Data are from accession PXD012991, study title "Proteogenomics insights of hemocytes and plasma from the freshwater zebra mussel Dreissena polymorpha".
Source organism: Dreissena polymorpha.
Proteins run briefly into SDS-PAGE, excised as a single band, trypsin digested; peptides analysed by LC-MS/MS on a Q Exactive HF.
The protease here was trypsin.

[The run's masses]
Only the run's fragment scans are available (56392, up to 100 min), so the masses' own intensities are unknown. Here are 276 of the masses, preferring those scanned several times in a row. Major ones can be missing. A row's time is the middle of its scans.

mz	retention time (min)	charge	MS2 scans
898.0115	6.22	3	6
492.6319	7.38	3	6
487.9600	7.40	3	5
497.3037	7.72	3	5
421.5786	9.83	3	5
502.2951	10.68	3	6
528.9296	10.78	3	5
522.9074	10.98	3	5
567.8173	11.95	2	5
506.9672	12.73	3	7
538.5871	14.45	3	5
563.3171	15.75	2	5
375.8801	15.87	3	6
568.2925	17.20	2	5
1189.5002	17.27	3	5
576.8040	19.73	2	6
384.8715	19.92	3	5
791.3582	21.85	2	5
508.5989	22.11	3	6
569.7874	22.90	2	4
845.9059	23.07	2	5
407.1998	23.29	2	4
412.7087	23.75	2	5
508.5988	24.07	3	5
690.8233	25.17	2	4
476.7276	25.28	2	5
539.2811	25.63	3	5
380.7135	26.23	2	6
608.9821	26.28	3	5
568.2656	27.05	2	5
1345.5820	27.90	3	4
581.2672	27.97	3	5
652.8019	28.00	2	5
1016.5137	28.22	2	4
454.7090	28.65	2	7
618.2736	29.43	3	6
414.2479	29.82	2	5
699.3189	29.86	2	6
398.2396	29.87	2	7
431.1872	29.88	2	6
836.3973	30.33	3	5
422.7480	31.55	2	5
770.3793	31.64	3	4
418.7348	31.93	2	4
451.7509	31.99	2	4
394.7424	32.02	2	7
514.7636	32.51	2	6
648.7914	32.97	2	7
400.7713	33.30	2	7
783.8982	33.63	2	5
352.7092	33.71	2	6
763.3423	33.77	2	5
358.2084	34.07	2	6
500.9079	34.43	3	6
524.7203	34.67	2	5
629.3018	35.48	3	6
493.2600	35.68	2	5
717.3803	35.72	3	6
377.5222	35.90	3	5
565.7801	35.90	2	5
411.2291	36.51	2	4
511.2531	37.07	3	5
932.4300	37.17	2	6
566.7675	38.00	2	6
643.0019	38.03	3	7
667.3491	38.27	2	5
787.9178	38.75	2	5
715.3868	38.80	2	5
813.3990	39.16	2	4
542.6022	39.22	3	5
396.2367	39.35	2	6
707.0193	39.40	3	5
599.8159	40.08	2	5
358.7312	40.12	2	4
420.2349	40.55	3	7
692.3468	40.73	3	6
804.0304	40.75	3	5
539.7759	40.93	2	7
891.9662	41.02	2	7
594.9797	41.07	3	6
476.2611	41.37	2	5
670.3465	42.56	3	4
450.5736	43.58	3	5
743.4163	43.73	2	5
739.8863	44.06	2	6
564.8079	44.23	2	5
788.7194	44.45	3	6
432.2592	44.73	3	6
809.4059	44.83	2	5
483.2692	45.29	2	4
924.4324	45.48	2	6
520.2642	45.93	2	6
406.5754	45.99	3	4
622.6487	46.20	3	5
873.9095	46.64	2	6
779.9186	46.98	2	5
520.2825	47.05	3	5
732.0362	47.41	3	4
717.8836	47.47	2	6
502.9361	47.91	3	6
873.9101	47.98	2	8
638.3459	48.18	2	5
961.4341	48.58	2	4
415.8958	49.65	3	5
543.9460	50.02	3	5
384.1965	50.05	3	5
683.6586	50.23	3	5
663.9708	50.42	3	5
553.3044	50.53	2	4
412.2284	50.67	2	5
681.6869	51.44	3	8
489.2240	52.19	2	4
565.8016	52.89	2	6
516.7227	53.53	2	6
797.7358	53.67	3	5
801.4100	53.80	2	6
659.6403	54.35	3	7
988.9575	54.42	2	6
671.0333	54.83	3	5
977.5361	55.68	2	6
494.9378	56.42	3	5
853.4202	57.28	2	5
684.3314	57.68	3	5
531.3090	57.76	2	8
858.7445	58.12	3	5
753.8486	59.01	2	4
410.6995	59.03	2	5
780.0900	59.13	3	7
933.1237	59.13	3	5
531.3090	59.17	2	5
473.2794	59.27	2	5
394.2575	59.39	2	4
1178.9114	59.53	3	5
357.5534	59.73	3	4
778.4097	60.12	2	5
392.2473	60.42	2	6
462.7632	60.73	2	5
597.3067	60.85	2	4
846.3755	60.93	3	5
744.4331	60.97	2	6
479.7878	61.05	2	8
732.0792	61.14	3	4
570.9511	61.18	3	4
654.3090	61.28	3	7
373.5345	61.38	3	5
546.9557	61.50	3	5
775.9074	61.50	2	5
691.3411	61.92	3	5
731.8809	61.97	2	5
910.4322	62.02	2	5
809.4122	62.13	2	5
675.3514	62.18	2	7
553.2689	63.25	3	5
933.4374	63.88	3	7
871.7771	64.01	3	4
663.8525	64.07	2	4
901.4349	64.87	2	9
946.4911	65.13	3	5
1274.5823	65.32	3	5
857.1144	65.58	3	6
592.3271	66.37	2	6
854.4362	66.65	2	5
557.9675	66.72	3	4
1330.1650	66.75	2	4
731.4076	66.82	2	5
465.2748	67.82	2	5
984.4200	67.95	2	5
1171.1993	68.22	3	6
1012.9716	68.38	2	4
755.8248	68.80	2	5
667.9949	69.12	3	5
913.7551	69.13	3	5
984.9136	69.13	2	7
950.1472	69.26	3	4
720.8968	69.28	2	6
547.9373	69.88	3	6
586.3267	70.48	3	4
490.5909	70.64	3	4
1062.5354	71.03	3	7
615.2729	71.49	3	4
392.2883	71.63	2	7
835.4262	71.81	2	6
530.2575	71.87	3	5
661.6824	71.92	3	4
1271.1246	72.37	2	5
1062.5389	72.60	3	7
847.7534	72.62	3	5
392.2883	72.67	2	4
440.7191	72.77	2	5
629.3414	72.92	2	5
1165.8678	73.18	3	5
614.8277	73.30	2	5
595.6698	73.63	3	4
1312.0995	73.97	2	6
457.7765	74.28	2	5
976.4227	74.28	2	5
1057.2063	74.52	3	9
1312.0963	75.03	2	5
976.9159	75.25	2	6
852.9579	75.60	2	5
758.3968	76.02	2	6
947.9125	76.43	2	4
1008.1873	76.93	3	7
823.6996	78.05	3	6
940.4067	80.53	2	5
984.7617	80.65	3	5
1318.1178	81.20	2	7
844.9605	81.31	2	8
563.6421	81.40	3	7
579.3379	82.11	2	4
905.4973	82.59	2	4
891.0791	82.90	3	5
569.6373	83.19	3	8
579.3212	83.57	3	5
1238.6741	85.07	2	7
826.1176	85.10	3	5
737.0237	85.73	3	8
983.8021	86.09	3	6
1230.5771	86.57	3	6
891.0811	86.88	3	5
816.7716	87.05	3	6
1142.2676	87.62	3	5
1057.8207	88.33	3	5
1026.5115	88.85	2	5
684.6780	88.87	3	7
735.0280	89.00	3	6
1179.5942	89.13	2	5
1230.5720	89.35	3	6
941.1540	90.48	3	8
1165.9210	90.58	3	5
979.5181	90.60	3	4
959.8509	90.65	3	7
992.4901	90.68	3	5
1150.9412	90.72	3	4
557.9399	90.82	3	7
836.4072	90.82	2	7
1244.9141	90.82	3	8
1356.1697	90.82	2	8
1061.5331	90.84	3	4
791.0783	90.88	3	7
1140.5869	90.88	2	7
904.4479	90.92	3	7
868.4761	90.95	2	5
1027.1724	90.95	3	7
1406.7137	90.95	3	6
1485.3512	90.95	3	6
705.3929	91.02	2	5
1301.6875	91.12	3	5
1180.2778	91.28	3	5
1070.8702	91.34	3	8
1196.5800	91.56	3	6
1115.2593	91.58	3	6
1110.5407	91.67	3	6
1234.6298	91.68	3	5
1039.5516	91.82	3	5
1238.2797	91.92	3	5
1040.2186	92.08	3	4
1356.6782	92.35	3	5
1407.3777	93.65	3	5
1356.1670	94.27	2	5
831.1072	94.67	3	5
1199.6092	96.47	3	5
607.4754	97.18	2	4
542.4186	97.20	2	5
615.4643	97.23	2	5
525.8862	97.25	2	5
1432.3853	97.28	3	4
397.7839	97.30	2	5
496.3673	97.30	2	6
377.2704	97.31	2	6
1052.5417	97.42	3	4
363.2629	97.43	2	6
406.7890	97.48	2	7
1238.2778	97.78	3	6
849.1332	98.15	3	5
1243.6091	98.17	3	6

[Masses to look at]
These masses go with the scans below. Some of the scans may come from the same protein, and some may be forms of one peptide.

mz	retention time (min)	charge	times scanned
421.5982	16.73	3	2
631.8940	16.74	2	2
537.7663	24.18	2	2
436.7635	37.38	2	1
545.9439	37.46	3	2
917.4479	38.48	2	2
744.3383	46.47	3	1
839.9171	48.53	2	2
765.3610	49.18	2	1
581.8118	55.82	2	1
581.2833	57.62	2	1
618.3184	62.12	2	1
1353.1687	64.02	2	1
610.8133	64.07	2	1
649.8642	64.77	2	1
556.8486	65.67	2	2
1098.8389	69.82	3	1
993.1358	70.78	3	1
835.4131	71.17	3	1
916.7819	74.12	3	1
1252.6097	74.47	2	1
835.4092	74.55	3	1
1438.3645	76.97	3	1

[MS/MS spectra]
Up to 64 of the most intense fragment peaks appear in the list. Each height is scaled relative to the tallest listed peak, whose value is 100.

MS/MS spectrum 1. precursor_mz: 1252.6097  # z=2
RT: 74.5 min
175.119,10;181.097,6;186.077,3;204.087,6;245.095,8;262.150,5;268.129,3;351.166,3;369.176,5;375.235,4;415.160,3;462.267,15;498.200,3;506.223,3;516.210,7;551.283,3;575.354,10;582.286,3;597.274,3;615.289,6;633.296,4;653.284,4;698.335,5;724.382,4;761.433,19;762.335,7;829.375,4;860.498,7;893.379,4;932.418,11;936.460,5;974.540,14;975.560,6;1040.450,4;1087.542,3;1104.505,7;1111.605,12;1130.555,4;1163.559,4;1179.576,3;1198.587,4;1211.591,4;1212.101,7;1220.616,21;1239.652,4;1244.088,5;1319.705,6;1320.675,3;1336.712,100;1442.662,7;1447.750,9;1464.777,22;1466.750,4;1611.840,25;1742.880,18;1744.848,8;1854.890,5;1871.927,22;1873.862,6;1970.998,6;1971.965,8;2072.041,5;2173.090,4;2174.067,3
Rank 1: M(ox)PSTTVEMFQPQHNVWLSLSR
Match probability: 99%
Source protein: Uncharacterized protein (DPMN_131114, A0A9D4H414)
Peaks accounted for:
  1336.712 y11
  1611.840 y13
  1871.927 y15
  1464.777 y12
  1220.616 prec-CH4SO²⁺
  761.433 y6
  1742.880 y14
  462.267 y4
  974.540 y8
  1111.605 y9
  175.119 y1
  575.354 y5
  1447.750 y12-NH3
  245.095 b2
  860.498 y7
  516.210 b5-H2O
  762.335 b7
  1104.505 b10-CH4SO
  615.289 b6-H2O
  1970.998 y16
  181.097 b2-CH4SO
  2072.041 y17
  698.335 b7-CH4SO
  1854.890 y15-NH3
  262.150 y2
  936.460 y15²⁺
  1244.088 prec-NH3²⁺
  369.176 b4-CH4SO
  829.375 b8-CH4SO
  2173.090 y18
  1130.555 y19²⁺
  375.235 y3
  1040.450 b9
  633.296 b6
  1239.652 y10
  893.379 b8
  724.382 y12-NH3²⁺
  268.129 b3-CH4SO
  415.160 b4-H2O

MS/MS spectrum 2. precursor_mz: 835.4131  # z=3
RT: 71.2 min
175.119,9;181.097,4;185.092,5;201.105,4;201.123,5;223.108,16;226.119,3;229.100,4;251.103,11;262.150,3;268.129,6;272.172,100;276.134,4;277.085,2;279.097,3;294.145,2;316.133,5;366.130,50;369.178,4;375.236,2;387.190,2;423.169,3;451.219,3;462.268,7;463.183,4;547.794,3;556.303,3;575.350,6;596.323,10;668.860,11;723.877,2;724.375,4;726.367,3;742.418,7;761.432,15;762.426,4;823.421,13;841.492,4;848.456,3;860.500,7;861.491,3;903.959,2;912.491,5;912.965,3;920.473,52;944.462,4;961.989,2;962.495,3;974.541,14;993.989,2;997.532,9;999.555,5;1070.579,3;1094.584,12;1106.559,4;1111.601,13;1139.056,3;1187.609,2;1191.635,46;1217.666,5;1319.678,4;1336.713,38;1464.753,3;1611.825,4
Same neutral mass as scan 1, at another charge, but 3 min earlier. A modification may sit on another residue here, which would move the fragments between the two sites. Recurring here: that scan's y4, y5, y6, y7, y8, y9, y11 and y13.
Rank 1: MPSTTVEM(ox)FQPQHNVWLSLSR
Match probability: 90%
Source protein: Uncharacterized protein (DPMN_131114, A0A9D4H414)
Peaks accounted for:
  1336.713 y11
  761.432 y6
  974.541 y8
  1111.601 y9
  668.860 y11²⁺
  175.119 y1
  462.268 y4
  860.500 y7
  575.350 y5
  316.133 b3
  724.375 y12-NH3²⁺
  201.105 a2
  229.100 b2
  1319.678 y11-NH3
  1611.825 y13
  944.462 y15²⁺
  262.150 y2
  547.794 y9-NH3²⁺
  556.303 y9²⁺
  423.169 internal M(ox)FQ
  723.877 y12-H2O²⁺
  375.236 y3
  387.190 internal PSTT
  993.989 y16²⁺
Likely interfering peptide: SYDIPPPALELSDPR [z=2] - b2 251.103, y2 272.172, b3 366.130, y9 997.532, y10 1094.584, y11 1191.635

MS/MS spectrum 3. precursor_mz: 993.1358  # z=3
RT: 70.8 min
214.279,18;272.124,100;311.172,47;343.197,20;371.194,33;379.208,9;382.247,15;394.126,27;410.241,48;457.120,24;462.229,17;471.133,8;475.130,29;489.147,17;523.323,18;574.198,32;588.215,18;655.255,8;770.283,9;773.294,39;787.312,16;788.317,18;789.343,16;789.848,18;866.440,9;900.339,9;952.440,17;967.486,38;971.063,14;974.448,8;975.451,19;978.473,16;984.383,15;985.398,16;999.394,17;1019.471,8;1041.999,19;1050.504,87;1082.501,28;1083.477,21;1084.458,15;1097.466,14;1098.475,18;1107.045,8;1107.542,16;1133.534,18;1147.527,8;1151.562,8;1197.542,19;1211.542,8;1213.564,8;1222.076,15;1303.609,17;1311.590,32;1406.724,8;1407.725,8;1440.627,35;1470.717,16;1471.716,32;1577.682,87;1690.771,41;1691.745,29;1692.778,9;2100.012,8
Rank 1: no confident match

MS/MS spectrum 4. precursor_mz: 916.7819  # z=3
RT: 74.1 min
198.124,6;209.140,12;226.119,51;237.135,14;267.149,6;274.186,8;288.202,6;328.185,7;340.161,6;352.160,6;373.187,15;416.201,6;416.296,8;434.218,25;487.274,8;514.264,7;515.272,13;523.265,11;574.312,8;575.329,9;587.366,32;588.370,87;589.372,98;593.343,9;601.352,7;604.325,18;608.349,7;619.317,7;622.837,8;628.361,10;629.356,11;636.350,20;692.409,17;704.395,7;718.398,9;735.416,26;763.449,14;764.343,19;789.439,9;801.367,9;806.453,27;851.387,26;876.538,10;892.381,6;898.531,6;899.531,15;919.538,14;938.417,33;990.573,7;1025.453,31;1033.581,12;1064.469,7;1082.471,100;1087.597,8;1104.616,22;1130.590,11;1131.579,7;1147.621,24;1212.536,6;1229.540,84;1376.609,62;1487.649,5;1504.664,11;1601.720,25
Rank 1: HVDK(carb)LVALNNPQFFGSSSC(cam)GLC(cam)VR
Match probability: 90%
Source protein: Uncharacterized protein (DPMN_131114, A0A9D4H414)
Peaks accounted for:
  1082.471 y10
  1229.540 y11
  1376.609 y12
  226.119 internal PQ
  938.417 y8
  1025.453 y9
  806.453 b7
  735.416 b6
  851.387 y7
  434.218 y3
  1601.720 y14
  1147.621 b10
  636.350 b5
  604.325 y5
  373.187 internal PQF
  237.135 b2
  919.538 b8
  1033.581 b9
  209.140 a2
  1504.664 y13
  523.265 b4
  1130.590 b10-NH3
  801.367 y14²⁺
  574.312 b10²⁺
  274.186 y2
  622.837 b11²⁺
  619.317 b5-NH3
  1064.469 y10-H2O
  608.349 a5
  198.124 internal PQ-CO
  340.161 internal NPQ
  352.160 b3
  1487.649 y13-NH3

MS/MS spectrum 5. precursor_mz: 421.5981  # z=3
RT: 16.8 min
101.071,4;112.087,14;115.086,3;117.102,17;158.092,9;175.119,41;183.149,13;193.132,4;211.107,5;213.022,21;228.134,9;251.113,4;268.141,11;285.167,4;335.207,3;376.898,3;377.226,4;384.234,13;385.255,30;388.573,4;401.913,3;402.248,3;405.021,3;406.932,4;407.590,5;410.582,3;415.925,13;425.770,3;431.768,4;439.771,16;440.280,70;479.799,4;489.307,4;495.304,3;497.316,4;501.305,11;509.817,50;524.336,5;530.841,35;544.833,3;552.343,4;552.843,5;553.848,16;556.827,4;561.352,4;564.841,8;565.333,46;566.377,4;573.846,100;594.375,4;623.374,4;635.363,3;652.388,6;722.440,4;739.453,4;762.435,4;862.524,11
Rank 1: VQRPIQRPIR
Match probability: 99%
Source protein: Uncharacterized protein (DPMN_131114, A0A9D4H414)
Peaks accounted for:
  573.846 y9-NH3²⁺
  440.280 y7²⁺
  509.817 y8-NH3²⁺
  175.119 y1
  385.255 y3
  439.771 b7²⁺
  112.087 R-NH3 immonium
  415.925 prec-NH3³⁺
  384.234 b3
  862.524 y7-NH3
  158.092 y1-NH3
  228.134 b2
  652.388 y5-NH3
  524.336 y4-NH3
  211.107 b2-NH3
  388.573 y9³⁺
  594.375 b5
  285.167 internal QR
  722.440 b6
  566.377 a5
  431.768 y7-NH3²⁺
  101.071 Q immonium
  193.132 y3²⁺
  544.833 b9²⁺
  335.207 y5²⁺
  495.304 internal QRPI

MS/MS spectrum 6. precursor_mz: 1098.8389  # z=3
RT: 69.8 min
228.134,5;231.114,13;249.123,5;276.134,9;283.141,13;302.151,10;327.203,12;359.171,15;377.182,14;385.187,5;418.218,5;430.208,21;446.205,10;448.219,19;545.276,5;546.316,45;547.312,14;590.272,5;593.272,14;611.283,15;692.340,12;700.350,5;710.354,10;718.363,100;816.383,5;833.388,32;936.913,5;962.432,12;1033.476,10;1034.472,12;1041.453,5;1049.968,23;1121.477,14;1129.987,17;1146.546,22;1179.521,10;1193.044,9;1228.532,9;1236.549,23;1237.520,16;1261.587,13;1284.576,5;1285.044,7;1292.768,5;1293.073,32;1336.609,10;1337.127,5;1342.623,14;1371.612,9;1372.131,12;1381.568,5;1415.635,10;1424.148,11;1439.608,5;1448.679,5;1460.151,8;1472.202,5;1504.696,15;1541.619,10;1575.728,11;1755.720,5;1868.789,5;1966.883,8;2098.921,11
Rank 1: GAFTAYVINVC(cam)PEC(cam)HAGSVDLAEN(deam)GDGRWK
Match probability: 99%
Source protein: Uncharacterized protein (DPMN_131114, A0A9D4H414)
Peaks accounted for:
  718.363 y6
  546.316 y4
  833.388 y7
  1293.073 y23²⁺
  1049.968 y19²⁺
  1236.549 y22²⁺
  1146.546 y10
  430.208 b5-H2O
  448.219 b5
  1129.987 y20²⁺
  1504.696 y14
  611.283 b6
  359.171 b4-H2O
  1342.623 y24²⁺
  1121.477 y20-NH3²⁺
  377.182 b4
  593.272 b6-H2O
  231.114 internal FT-H2O
  1261.587 y11
  962.432 y8
  692.340 b7-H2O
  327.203 internal VIN
  1034.472 y9 13C
  1575.728 y15
  2098.921 y19
  1424.148 y25²⁺
  710.354 b7
  1415.635 y25-NH3²⁺
  1179.521 y21²⁺
  1033.476 y9
  276.134 b3
  1284.576 y23-NH3²⁺
  936.913 y17²⁺
  228.134 internal IN
  700.350 y6-H2O
  1041.453 y19-NH3²⁺
  249.123 internal FT

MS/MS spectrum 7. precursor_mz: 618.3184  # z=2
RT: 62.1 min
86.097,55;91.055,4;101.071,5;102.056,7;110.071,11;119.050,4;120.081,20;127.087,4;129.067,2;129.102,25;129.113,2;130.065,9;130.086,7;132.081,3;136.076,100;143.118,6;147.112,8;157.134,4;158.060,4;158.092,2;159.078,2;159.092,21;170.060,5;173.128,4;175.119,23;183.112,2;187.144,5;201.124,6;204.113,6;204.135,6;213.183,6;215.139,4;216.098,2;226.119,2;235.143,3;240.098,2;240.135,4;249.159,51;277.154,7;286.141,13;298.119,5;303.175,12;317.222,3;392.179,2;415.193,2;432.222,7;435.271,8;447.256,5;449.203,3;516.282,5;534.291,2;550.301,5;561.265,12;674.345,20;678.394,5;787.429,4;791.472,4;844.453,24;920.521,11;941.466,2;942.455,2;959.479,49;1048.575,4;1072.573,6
Rank 1: YLDGLLEEQR
Match probability: 99%
Source protein: Thioredoxin domain-containing protein (DPMN_183120, A0A9D4DIH0)
Peaks accounted for:
  136.076 Y immonium
  86.097 L/I immonium
  249.159 a2
  959.479 y8
  844.453 y7
  175.119 y1
  674.345 y5
  286.141 internal LDG
  561.265 y4
  303.175 y2
  277.154 b2
  102.056 E immonium
  432.222 y3
  1072.573 y9
  101.071 Q immonium
  787.429 y6
  449.203 b4
  158.092 y1-NH3
  941.466 y8-H2O
  942.455 y8-NH3
  392.179 b3
  129.113 R immonium
  415.193 y3-NH3

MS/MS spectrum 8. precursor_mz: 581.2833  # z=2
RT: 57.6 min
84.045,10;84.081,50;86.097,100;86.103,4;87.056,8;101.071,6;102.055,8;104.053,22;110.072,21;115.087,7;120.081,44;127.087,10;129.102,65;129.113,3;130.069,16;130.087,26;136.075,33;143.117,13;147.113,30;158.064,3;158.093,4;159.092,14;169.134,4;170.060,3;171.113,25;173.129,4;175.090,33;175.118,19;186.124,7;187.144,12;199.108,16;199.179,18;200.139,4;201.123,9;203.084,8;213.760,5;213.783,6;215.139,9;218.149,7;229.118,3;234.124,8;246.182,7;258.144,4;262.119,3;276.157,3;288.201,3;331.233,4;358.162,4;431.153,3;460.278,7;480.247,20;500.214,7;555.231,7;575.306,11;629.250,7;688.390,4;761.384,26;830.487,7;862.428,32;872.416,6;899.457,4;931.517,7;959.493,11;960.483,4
Rank 1: MAPTWDELAK
Match probability: 99%
Source protein: Thioredoxin domain-containing protein (DPMN_183120, A0A9D4DIH0)
Peaks accounted for:
  86.097 L/I immonium
  129.102 y1-H2O
  84.081 K-NH3 immonium
  175.090 a2
  862.428 y7
  147.113 y1
  761.384 y6
  130.087 y1-NH3
  171.113 internal PT-CO
  104.053 M immonium
  480.247 y8²⁺
  199.108 internal PT
  159.092 W immonium
  575.306 y5
  959.493 y8
  84.045 E-H2O immonium
  201.123 y2-NH3
  102.055 E immonium
  203.084 b2
  500.214 internal PTWD
  460.278 y4
  218.149 y2
  358.162 internal DEL
  331.233 y3
  200.139 y2-H2O
  431.153 internal WDE

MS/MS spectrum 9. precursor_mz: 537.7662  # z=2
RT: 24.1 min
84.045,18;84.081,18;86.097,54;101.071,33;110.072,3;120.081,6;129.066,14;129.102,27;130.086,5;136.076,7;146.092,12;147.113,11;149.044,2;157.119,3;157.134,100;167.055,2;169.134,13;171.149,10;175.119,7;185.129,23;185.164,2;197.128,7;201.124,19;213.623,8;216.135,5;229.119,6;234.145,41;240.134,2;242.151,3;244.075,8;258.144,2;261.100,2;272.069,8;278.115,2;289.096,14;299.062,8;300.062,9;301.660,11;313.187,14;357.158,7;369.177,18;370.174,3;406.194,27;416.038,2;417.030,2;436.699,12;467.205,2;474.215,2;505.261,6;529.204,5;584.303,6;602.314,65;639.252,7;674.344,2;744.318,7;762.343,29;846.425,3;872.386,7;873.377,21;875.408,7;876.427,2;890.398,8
Rank 1: AIQC(cam)PVGDSK
Match probability: 99%
Source protein: Uncharacterized protein (DPMN_131114, A0A9D4H414)
Peaks accounted for:
  157.134 a2
  602.314 y6
  86.097 L/I immonium
  234.145 y2
  101.071 Q immonium
  762.343 y7
  129.102 y1-H2O
  406.194 y4
  185.129 b2
  873.377 y8-NH3
  84.081 K-NH3 immonium
  369.177 internal PVGD
  84.045 Q-NH3 immonium
  289.096 internal QC(cam)
  313.187 b3
  169.134 internal PV-CO
  436.699 y8-H2O²⁺
  301.660 y6²⁺
  147.113 y1
  890.398 y8
  357.158 internal C(cam)PV
  197.128 internal PV
  872.386 y8-H2O
  584.303 y6-H2O
  505.261 y5
  130.086 y1-NH3
  216.135 y2-H2O
  242.151 internal IQ
  261.100 internal QC(cam)-CO

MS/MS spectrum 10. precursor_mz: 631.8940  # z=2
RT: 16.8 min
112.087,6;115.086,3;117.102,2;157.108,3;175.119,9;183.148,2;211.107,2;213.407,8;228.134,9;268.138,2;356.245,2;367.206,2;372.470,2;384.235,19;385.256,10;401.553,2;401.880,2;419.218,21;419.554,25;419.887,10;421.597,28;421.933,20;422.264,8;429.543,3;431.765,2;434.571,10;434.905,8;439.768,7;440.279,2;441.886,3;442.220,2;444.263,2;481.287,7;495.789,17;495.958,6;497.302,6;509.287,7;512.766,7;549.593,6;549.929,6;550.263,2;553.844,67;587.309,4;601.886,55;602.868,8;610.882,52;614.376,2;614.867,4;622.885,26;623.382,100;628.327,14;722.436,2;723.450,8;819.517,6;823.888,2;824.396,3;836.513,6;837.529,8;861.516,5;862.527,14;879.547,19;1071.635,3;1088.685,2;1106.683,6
Same neutral mass as scan 5, in a different charge state and at about the same time. Recurring here: that scan's b2, b3, b6, b7²⁺, y1, y3 and y7²⁺.
Rank 1: VQRPIQRPIR
Match probability: 99%
Source protein: Uncharacterized protein (DPMN_131114, A0A9D4H414)
Peaks accounted for:
  623.382 prec-NH3²⁺
  622.885 prec-H2O²⁺
  384.235 b3
  879.547 y7
  862.527 y7-NH3
  385.256 y3
  228.134 b2
  175.119 y1
  439.768 b7²⁺
  481.287 b4
  112.087 R-NH3 immonium
  157.108 y1-H2O
  1071.635 b9-NH3
  211.107 b2-NH3
  440.279 y7²⁺
  431.765 y7-NH3²⁺
  367.206 b3-NH3
  356.245 a3
  722.436 b6

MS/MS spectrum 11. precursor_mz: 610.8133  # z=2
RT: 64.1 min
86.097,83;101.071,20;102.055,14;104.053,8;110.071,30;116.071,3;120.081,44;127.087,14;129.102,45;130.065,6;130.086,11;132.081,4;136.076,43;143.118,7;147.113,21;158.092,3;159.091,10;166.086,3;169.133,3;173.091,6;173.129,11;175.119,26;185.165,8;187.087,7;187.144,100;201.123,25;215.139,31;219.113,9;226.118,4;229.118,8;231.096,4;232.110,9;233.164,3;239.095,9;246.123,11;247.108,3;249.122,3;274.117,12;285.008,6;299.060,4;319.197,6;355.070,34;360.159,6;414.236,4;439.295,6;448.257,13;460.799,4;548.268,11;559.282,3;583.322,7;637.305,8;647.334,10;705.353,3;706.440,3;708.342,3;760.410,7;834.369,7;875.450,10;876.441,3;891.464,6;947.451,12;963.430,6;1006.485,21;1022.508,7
Rank 1: TIMDIVNDTAK
Match probability: 99%
Source protein: BD-FAE-like domain-containing protein (DPMN_032734, A0A9D4RKI7)
Peaks accounted for:
  187.144 a2
  86.097 L/I immonium
  129.102 y1-H2O
  215.139 b2
  201.123 y2-NH3
  1006.485 y9
  147.113 y1
  130.086 y1-NH3
  548.268 y5
  875.450 y8
  647.334 y6
  104.053 M immonium
  360.159 internal IMD
  319.197 y3

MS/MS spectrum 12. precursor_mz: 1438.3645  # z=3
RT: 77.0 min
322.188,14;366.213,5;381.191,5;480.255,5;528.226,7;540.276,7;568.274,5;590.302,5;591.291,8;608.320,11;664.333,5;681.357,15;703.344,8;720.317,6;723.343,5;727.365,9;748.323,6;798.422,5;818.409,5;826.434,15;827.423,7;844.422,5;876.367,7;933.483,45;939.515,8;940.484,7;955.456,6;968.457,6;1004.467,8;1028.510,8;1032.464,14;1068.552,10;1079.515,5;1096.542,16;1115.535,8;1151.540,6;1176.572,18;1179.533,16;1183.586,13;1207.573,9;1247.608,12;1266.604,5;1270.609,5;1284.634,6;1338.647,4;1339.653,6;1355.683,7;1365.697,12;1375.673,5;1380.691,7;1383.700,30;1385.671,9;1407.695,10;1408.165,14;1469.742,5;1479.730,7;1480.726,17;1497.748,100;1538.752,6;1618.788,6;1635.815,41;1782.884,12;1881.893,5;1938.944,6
Rank 1: LHAPNGHVLEDTVNPPWM(ox)GYQGVFPGTGVQYPLDQNLPH selected as M+2
Match probability: 90%
Source protein: Uncharacterized protein (DPMN_131114, A0A9D4H414)
Peaks accounted for:
  1497.748 b14
  933.483 y8
  1635.815 y15
  1383.700 b13
  1480.726 b14-NH3
  1096.542 y9
  826.434 b8
  681.357 internal PLDQNL
  322.188 b3
  1183.586 b11
  1782.884 y16
  1365.697 b13-H2O
  608.320 y5
  1068.552 b10
  727.365 b7
  1207.573 y10-NH3
  939.515 b9
  1115.535 y20²⁺
  591.291 y5-NH3
  1004.467 b18-NH3²⁺
  528.226 internal PPWM(ox)
  1380.691 y12
  1479.730 b14-H2O
  540.276 internal PGTGVQ
  1538.752 y14
  1618.788 y15-NH3
  1938.944 y18
  1284.634 b12
  381.191 internal PPW
  590.302 b6
  818.409 y15²⁺
  366.213 y3
  1469.742 a14
  723.343 y6
  568.274 internal PLDQN
  480.255 y4
  1079.515 y9-NH3
  1338.647 b24²⁺

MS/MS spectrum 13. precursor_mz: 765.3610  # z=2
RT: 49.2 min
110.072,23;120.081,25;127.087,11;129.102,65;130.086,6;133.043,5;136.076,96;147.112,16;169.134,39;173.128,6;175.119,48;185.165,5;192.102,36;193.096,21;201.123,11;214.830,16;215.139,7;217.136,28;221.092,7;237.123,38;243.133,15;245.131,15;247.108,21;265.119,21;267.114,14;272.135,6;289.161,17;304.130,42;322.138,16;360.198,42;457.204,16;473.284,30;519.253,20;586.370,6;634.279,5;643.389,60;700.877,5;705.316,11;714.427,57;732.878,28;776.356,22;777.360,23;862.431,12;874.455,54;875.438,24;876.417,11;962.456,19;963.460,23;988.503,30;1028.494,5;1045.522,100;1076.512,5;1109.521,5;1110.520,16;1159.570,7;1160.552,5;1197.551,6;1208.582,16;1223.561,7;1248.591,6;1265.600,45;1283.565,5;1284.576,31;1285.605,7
Rank 1: YTGYGNC(cam)AGLLANR
Match probability: 99%
Source protein: Synembryn-A (DPMN_000684, A0A9D4MJH0)
Peaks accounted for:
  1045.522 y10
  136.076 Y immonium
  643.389 y6
  714.427 y7
  874.455 y8
  175.119 y1
  1265.600 y12
  304.130 b3-H2O
  360.198 y3
  237.123 a2
  988.503 y9
  473.284 y4
  247.108 b2-H2O
  193.096 internal GY-CO
  265.119 b2
  289.161 y2
  1208.582 y11
  322.138 b3
  221.092 internal GY
  1223.561 b12-H2O
  272.135 y2-NH3
  586.370 y5
  1248.591 y12-NH3
  1028.494 y10-NH3
  133.043 C(cam) immonium
Likely interfering peptide: IMSSFSVAADQSER [z=2] - b2 245.131, y4 519.253, y5 634.279, y6 705.316, y7 776.356, y9 962.456, y10 1109.521

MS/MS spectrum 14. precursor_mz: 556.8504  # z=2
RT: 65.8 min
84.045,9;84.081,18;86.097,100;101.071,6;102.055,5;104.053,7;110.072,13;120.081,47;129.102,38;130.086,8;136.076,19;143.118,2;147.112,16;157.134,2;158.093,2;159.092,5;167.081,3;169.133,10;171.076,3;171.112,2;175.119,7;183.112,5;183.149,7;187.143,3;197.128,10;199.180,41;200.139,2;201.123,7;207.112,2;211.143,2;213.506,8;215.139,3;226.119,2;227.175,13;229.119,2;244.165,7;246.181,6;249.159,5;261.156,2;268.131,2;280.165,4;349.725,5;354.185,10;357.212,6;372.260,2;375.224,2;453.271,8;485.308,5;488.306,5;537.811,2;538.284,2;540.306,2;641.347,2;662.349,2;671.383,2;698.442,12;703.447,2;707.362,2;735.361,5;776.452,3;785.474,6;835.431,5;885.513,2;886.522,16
Rank 1: LLTSPILEVK
Match probability: 99%
Source protein: Synembryn-A (DPMN_000684, A0A9D4MJH0)
Peaks accounted for:
  86.097 L/I immonium
  199.180 a2
  129.102 y1-H2O
  84.081 K-NH3 immonium
  886.522 y8
  147.112 y1
  227.175 b2
  698.442 y6
  197.128 internal LT-H2O
  84.045 E-H2O immonium
  130.086 y1-NH3
  453.271 internal PILE
  201.123 internal EV-CO
  183.149 internal PI-CO
  246.181 y2
  785.474 y7
  357.212 y3-H2O
  349.725 y6²⁺
  488.306 y4
  102.055 E immonium
  215.139 internal LT
  187.143 internal LT-CO
  211.143 internal PI
  375.224 y3
  229.119 internal EV

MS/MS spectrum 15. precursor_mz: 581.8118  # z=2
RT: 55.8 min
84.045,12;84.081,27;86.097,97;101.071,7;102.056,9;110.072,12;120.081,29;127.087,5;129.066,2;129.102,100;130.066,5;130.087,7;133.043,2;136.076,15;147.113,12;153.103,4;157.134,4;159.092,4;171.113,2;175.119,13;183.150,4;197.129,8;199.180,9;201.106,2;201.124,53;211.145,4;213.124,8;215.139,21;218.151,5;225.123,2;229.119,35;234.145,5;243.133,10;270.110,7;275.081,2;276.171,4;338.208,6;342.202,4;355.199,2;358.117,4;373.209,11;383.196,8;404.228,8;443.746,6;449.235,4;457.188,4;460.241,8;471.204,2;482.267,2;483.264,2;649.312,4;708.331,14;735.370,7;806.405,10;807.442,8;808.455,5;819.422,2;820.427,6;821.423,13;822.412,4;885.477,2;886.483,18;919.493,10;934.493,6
Rank 1: DLLLC(cam)NTVSK
Match probability: 99%
Source protein: Synembryn-A (DPMN_000684, A0A9D4MJH0)
Peaks accounted for:
  129.102 y1-H2O
  86.097 L/I immonium
  201.124 a2
  229.119 b2
  84.081 K-NH3 immonium
  708.331 y6
  821.423 y7
  147.113 y1
  130.087 y1-NH3
  934.493 y8
  234.145 y2
  342.202 b3
  133.043 C(cam) immonium

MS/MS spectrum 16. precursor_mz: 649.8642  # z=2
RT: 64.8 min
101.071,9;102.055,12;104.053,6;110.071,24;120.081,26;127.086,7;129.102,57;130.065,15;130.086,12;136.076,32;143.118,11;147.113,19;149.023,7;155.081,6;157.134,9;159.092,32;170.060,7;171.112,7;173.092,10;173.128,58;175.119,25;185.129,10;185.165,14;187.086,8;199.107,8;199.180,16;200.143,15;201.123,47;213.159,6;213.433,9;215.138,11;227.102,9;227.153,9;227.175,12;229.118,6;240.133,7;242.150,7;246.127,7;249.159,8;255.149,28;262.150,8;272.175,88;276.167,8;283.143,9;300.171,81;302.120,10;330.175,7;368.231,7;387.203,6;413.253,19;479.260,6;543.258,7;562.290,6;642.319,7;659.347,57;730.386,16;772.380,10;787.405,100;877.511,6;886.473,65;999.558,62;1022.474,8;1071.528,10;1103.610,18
Rank 1: WLLVGAPSAQTR
Match probability: 99%
Source protein: Uncharacterized protein (DPMN_194590, A0A9D3Y6N1)
Peaks accounted for:
  787.405 y8
  272.175 a2
  300.171 b2
  886.473 y9
  999.558 y10
  659.347 y6
  159.092 W immonium
  175.119 y1
  413.253 b3
  199.180 internal LL-CO
  730.386 y7
  185.165 internal LV-CO
  227.175 internal LL
  101.071 Q immonium
  276.167 y2
  642.319 y6-NH3
  330.175 y6²⁺
  387.203 y3-NH3
  213.159 internal LV
  562.290 y5

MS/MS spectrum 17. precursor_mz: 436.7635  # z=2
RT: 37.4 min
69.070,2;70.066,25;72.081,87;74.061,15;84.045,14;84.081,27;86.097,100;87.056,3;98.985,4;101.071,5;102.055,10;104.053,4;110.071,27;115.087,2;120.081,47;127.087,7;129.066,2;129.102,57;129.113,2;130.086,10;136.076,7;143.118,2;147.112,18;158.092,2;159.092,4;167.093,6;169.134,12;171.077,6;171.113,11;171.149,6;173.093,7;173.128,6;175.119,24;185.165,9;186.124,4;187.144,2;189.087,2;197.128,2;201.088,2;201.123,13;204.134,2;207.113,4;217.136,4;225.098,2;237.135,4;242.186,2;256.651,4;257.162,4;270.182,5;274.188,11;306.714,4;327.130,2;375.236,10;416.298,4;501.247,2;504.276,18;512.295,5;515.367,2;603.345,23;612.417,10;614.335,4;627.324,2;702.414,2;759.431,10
Rank 1: LGVVETVR
Match probability: 99%
Source protein: BD-FAE-like domain-containing protein (DPMN_032734, A0A9D4RKI7)
Peaks accounted for:
  86.097 L/I immonium
  72.081 V immonium
  175.119 y1
  603.345 y5
  504.276 y4
  74.061 T immonium
  84.045 E-H2O immonium
  201.123 internal TV
  171.113 b2
  274.188 y2
  102.055 E immonium
  375.236 y3
  759.431 y7
  173.128 internal TV-CO
  270.182 b3
  257.162 y2-NH3
  158.092 y1-NH3
  143.118 a2
  702.414 y6
  129.113 R immonium
  242.186 a3

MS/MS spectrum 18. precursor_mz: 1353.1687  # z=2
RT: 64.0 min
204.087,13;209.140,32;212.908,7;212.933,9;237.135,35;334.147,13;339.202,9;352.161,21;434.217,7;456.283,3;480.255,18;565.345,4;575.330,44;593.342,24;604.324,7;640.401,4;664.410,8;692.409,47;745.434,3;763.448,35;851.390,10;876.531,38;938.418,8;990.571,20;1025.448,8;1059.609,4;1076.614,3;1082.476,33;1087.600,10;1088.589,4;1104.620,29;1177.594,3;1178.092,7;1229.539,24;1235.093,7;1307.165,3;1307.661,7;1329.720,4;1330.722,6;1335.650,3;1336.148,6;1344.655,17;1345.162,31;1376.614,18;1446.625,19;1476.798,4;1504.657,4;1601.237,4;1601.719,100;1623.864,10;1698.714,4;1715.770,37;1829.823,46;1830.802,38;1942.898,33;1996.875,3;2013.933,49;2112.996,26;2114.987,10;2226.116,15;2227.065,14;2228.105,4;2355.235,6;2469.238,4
Compared with scan 4, this peptide measures about 43.00 Da lighter. Recurring here: that scan's y7, y8, y9, y10, y11, y12, y13 and y14. Shifted by that mass: that scan's b4 to 480.255, b5 to 593.342, b6 to 692.409, b7 to 763.448, b8 to 876.531.
Rank 1: HVDKLVALNNPQFFGSSSC(cam)GLC(cam)VR
Match probability: 99%
Source protein: Uncharacterized protein (DPMN_131114, A0A9D4H414)
Peaks accounted for:
  1601.719 y14
  2013.933 y18
  692.409 b6
  1829.823 y16
  575.330 b5-H2O
  876.531 b8
  1715.770 y15
  763.448 b7
  237.135 b2
  1942.898 y17
  1082.476 y10
  209.140 a2
  1345.162 prec-NH3²⁺ 13C
  1104.620 b10
  2112.996 y19
  593.342 b5
  1229.539 y11
  352.161 b3
  990.571 b9
  1376.614 y12
  480.255 b4
  1344.655 prec-NH3²⁺
  334.147 b3-H2O
  1087.600 b10-NH3
  851.390 y7
  1623.864 b14
  1025.448 y9
  938.418 y8
  664.410 a6
  434.217 y3
  1178.092 y21²⁺ 13C
  1235.093 y22²⁺
  604.324 y5
  1330.722 b12 13C
  1504.657 y13
  1476.798 b13
  1329.720 b12
  565.345 a5
  745.434 b7-H2O
  456.283 internal VDKL
  1177.594 y21²⁺

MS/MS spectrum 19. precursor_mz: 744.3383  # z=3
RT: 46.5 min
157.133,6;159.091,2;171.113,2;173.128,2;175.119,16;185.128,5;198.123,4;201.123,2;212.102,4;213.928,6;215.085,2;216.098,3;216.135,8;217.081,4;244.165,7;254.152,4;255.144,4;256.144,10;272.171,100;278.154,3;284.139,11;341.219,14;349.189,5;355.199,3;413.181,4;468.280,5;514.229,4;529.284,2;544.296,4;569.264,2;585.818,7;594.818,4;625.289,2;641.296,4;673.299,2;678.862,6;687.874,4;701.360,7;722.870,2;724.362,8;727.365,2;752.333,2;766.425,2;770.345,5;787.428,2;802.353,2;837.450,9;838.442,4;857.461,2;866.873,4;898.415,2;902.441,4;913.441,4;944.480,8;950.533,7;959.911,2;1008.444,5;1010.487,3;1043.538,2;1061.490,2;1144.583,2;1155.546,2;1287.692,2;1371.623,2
Rank 1: SKPWETMSEEQKEYEAMK
Match probability: 90%
Source protein: Synembryn-A (DPMN_000684, A0A9D4MJH0)
Peaks accounted for:
  216.135 b2
  770.345 y6
  1008.444 y16²⁺
  349.189 y3
  198.123 b2-H2O
  866.873 y14²⁺
  641.296 y5
  278.154 y2
  802.353 y13²⁺
  159.091 W immonium
  1371.623 y11
  569.264 y9-H2O²⁺
  959.911 y15²⁺
  1155.546 y9
  752.333 y6-H2O
Likely interfering peptide: LASESHVIIHTVSISQAADPR [z=3] - y1 175.119, b2 185.128, y2 272.171, b7 724.362, b8 837.450, y9 944.480, b9 950.533

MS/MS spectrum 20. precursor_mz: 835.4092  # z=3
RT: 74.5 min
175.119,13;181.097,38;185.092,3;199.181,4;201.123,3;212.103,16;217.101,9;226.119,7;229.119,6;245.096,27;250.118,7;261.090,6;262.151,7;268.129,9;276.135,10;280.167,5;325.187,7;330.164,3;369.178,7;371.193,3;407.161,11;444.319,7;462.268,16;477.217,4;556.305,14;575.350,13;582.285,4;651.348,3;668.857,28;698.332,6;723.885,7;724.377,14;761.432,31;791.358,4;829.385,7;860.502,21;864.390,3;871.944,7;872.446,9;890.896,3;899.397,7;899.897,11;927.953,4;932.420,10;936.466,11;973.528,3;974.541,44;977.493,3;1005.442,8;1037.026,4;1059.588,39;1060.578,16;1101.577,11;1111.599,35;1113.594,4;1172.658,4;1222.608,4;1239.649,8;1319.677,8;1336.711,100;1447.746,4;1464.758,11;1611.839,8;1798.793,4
Same neutral mass as scan 1, at another charge and at about the same time. The peaks in common include that scan's y7, y8, y9, y10, y11, y12, y13 and y15²⁺.
Rank 1: M(ox)PSTTVEMFQPQHNVWLSLSR
Match probability: 99%
Source protein: Uncharacterized protein (DPMN_131114, A0A9D4H414)
Peaks accounted for:
  1336.711 y11
  974.541 y8
  181.097 b2-CH4SO
  1111.599 y9
  761.432 y6
  668.857 y11²⁺
  245.096 b2
  860.502 y7
  462.268 y4
  556.305 y9²⁺
  724.377 y12-NH3²⁺
  175.119 y1
  575.350 y5
  1464.758 y12
  936.466 y15²⁺
  276.135 internal FQ
  872.446 y14²⁺ 13C
  217.101 a2
  268.129 b3-CH4SO
  1239.649 y10
  1319.677 y11-NH3
  1611.839 y13
  871.944 y14²⁺
  369.178 b4-CH4SO
  262.151 y2
  723.885 y12-H2O²⁺
  226.119 internal QP
  261.090 internal EM
  698.332 b7-CH4SO
  229.119 internal VE
  1447.746 y12-NH3
  927.953 y15-NH3²⁺
  477.217 internal PQHN
  201.123 internal TV
  977.493 y16-NH3²⁺
  185.092 internal PS
  330.164 internal TVE

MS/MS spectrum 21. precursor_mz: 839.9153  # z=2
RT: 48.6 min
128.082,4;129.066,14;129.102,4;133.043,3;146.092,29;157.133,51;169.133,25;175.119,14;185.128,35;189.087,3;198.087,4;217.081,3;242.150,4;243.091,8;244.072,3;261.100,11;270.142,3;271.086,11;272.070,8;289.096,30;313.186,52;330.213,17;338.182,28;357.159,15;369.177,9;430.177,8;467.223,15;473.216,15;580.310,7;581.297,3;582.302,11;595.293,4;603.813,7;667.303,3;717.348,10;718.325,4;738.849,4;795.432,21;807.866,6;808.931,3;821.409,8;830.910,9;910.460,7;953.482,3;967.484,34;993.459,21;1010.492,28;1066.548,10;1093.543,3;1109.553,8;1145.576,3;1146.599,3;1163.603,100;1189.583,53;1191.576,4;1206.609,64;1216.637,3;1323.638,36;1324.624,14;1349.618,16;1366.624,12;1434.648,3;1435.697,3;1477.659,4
Rank 1: unknown

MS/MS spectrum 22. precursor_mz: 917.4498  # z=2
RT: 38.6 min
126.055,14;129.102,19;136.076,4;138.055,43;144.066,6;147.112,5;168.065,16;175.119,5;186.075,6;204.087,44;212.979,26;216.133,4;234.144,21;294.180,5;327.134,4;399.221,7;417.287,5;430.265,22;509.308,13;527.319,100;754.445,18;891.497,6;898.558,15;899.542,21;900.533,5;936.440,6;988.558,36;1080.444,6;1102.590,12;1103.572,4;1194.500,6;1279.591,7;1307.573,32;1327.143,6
Rank 1: GEGGAC(cam)SLNPHGGLPPVSK
Match probability: 99%
Source protein: Uncharacterized protein (DPMN_131114, A0A9D4H414)
Peaks accounted for:
  527.319 y5
  988.558 y10
  1307.573 b14
  430.265 y4
  234.144 y2
  129.102 y1-H2O
  754.445 y8
  509.308 y5-H2O
  1102.590 y11
  1194.500 b13
  1080.444 b11
  891.497 y9
  294.180 internal PPV
  147.112 y1
  216.133 y2-H2O

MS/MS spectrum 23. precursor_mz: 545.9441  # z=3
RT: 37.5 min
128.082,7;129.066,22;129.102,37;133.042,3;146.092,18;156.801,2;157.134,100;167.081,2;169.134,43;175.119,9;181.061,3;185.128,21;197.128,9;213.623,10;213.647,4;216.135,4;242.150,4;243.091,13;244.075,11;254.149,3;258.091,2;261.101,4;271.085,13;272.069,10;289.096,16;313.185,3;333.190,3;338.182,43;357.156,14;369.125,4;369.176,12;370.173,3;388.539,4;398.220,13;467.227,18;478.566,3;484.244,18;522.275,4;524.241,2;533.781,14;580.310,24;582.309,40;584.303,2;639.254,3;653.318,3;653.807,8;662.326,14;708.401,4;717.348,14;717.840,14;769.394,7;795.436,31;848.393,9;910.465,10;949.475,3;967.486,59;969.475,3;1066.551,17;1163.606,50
Against scan 9, this peptide measures about 561.29 Da heavier. Shared peaks include that scan's b2 and b3. Shifted by that mass: scan 9's y1 to 708.401 (y5 here), y2 to 795.436 (y6 here), y4 to 967.486 (y8 here), y5 to 1066.551 (y9 here), y6 to 1163.606 (y10 here).
Rank 1: AIQC(cam)PVGDSKIEYR
Match probability: 99%
Source protein: Uncharacterized protein (DPMN_131114, A0A9D4H414)
Peaks accounted for:
  157.134 a2
  967.486 y8
  1163.606 y10
  169.134 internal PV-CO
  338.182 y2
  582.309 y10²⁺
  795.436 y6
  580.310 y4
  185.128 b2
  484.244 y8²⁺
  467.227 y3
  1066.551 y9
  289.096 internal QC(cam)
  662.326 y11²⁺
  717.840 y12-NH3²⁺
  357.156 internal C(cam)PV
  717.348 y12-H2O²⁺
  533.781 y9²⁺
  398.220 y6²⁺
  369.176 internal PVGD
  910.465 y7
  175.119 y1
  197.128 internal PV
  653.807 y11-NH3²⁺
  261.101 internal QC(cam)-CO
  242.150 internal IQ
  216.135 internal SK
  708.401 y5
  653.318 y11-H2O²⁺
  313.185 b3
  949.475 y8-H2O
  133.042 C(cam) immonium
  254.149 internal PVG
  584.303 internal PVGDSK
  258.091 internal C(cam)P

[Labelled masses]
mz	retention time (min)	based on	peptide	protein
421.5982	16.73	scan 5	VQRPIQRPIR	Uncharacterized protein (A0A9D4H414)
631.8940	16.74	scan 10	VQRPIQRPIR	Uncharacterized protein (A0A9D4H414)
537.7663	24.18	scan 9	AIQC(cam)PVGDSK	Uncharacterized protein (A0A9D4H414)
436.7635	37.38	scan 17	LGVVETVR	BD-FAE-like domain-containing protein (A0A9D4RKI7)
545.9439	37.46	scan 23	AIQC(cam)PVGDSKIEYR	Uncharacterized protein (A0A9D4H414)
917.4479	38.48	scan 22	GEGGAC(cam)SLNPHGGLPPVSK	Uncharacterized protein (A0A9D4H414)
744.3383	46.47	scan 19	SKPWETMSEEQKEYEAMK	Synembryn-A (A0A9D4MJH0)
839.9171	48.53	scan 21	unknown	-
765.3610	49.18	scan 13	YTGYGNC(cam)AGLLANR	Synembryn-A (A0A9D4MJH0)
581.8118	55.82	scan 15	DLLLC(cam)NTVSK	Synembryn-A (A0A9D4MJH0)
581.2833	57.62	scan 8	MAPTWDELAK	Thioredoxin domain-containing protein (A0A9D4DIH0)
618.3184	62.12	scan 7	YLDGLLEEQR	Thioredoxin domain-containing protein (A0A9D4DIH0)
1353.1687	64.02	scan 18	HVDKLVALNNPQFFGSSSC(cam)GLC(cam)VR	Uncharacterized protein (A0A9D4H414)
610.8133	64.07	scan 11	TIMDIVNDTAK	BD-FAE-like domain-containing protein (A0A9D4RKI7)
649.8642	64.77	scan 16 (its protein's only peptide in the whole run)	WLLVGAPSAQTR	Uncharacterized protein (A0A9D3Y6N1) (rests on one peptide)
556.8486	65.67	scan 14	LLTSPILEVK	Synembryn-A (A0A9D4MJH0)
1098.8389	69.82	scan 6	GAFTAYVINVC(cam)PEC(cam)HAGSVDLAEN(deam)GDGRWK	Uncharacterized protein (A0A9D4H414)
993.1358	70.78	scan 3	unknown	-
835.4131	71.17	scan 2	MPSTTVEM(ox)FQPQHNVWLSLSR	Uncharacterized protein (A0A9D4H414)
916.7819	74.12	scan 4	HVDK(carb)LVALNNPQFFGSSSC(cam)GLC(cam)VR	Uncharacterized protein (A0A9D4H414)
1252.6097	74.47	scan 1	M(ox)PSTTVEMFQPQHNVWLSLSR	Uncharacterized protein (A0A9D4H414)
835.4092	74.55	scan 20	M(ox)PSTTVEMFQPQHNVWLSLSR	Uncharacterized protein (A0A9D4H414)
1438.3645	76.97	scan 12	LHAPNGHVLEDTVNPPWM(ox)GYQGVFPGTGVQYPLDQNLPH selected as M+2	Uncharacterized protein (A0A9D4H414)

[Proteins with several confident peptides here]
- Scans 1, 2, 4, 5, 6, 9, 10, 12, 18, 20, 22 and 23: 8 peptides of Uncharacterized protein (DPMN_131114, A0A9D4H414). These scans cover residues 42-84, 99-128, 133-146, 164-184, 198-207 and 210-248 of its 248 residues.
- Scans 7 and 8: 2 peptides of Thioredoxin domain-containing protein (DPMN_183120, A0A9D4DIH0). These scans cover residues 190-199 and 385-394 of its 399 residues.
- Scans 11 and 17: 2 peptides of BD-FAE-like domain-containing protein (DPMN_032734, A0A9D4RKI7). These scans cover residues 476-483 and 507-517 of its 521 residues.
- Scans 13, 14, 15 and 19: 4 peptides of Synembryn-A (DPMN_000684, A0A9D4MJH0). These scans cover residues 260-269, 408-417, 438-451 and 494-511 of its 561 residues.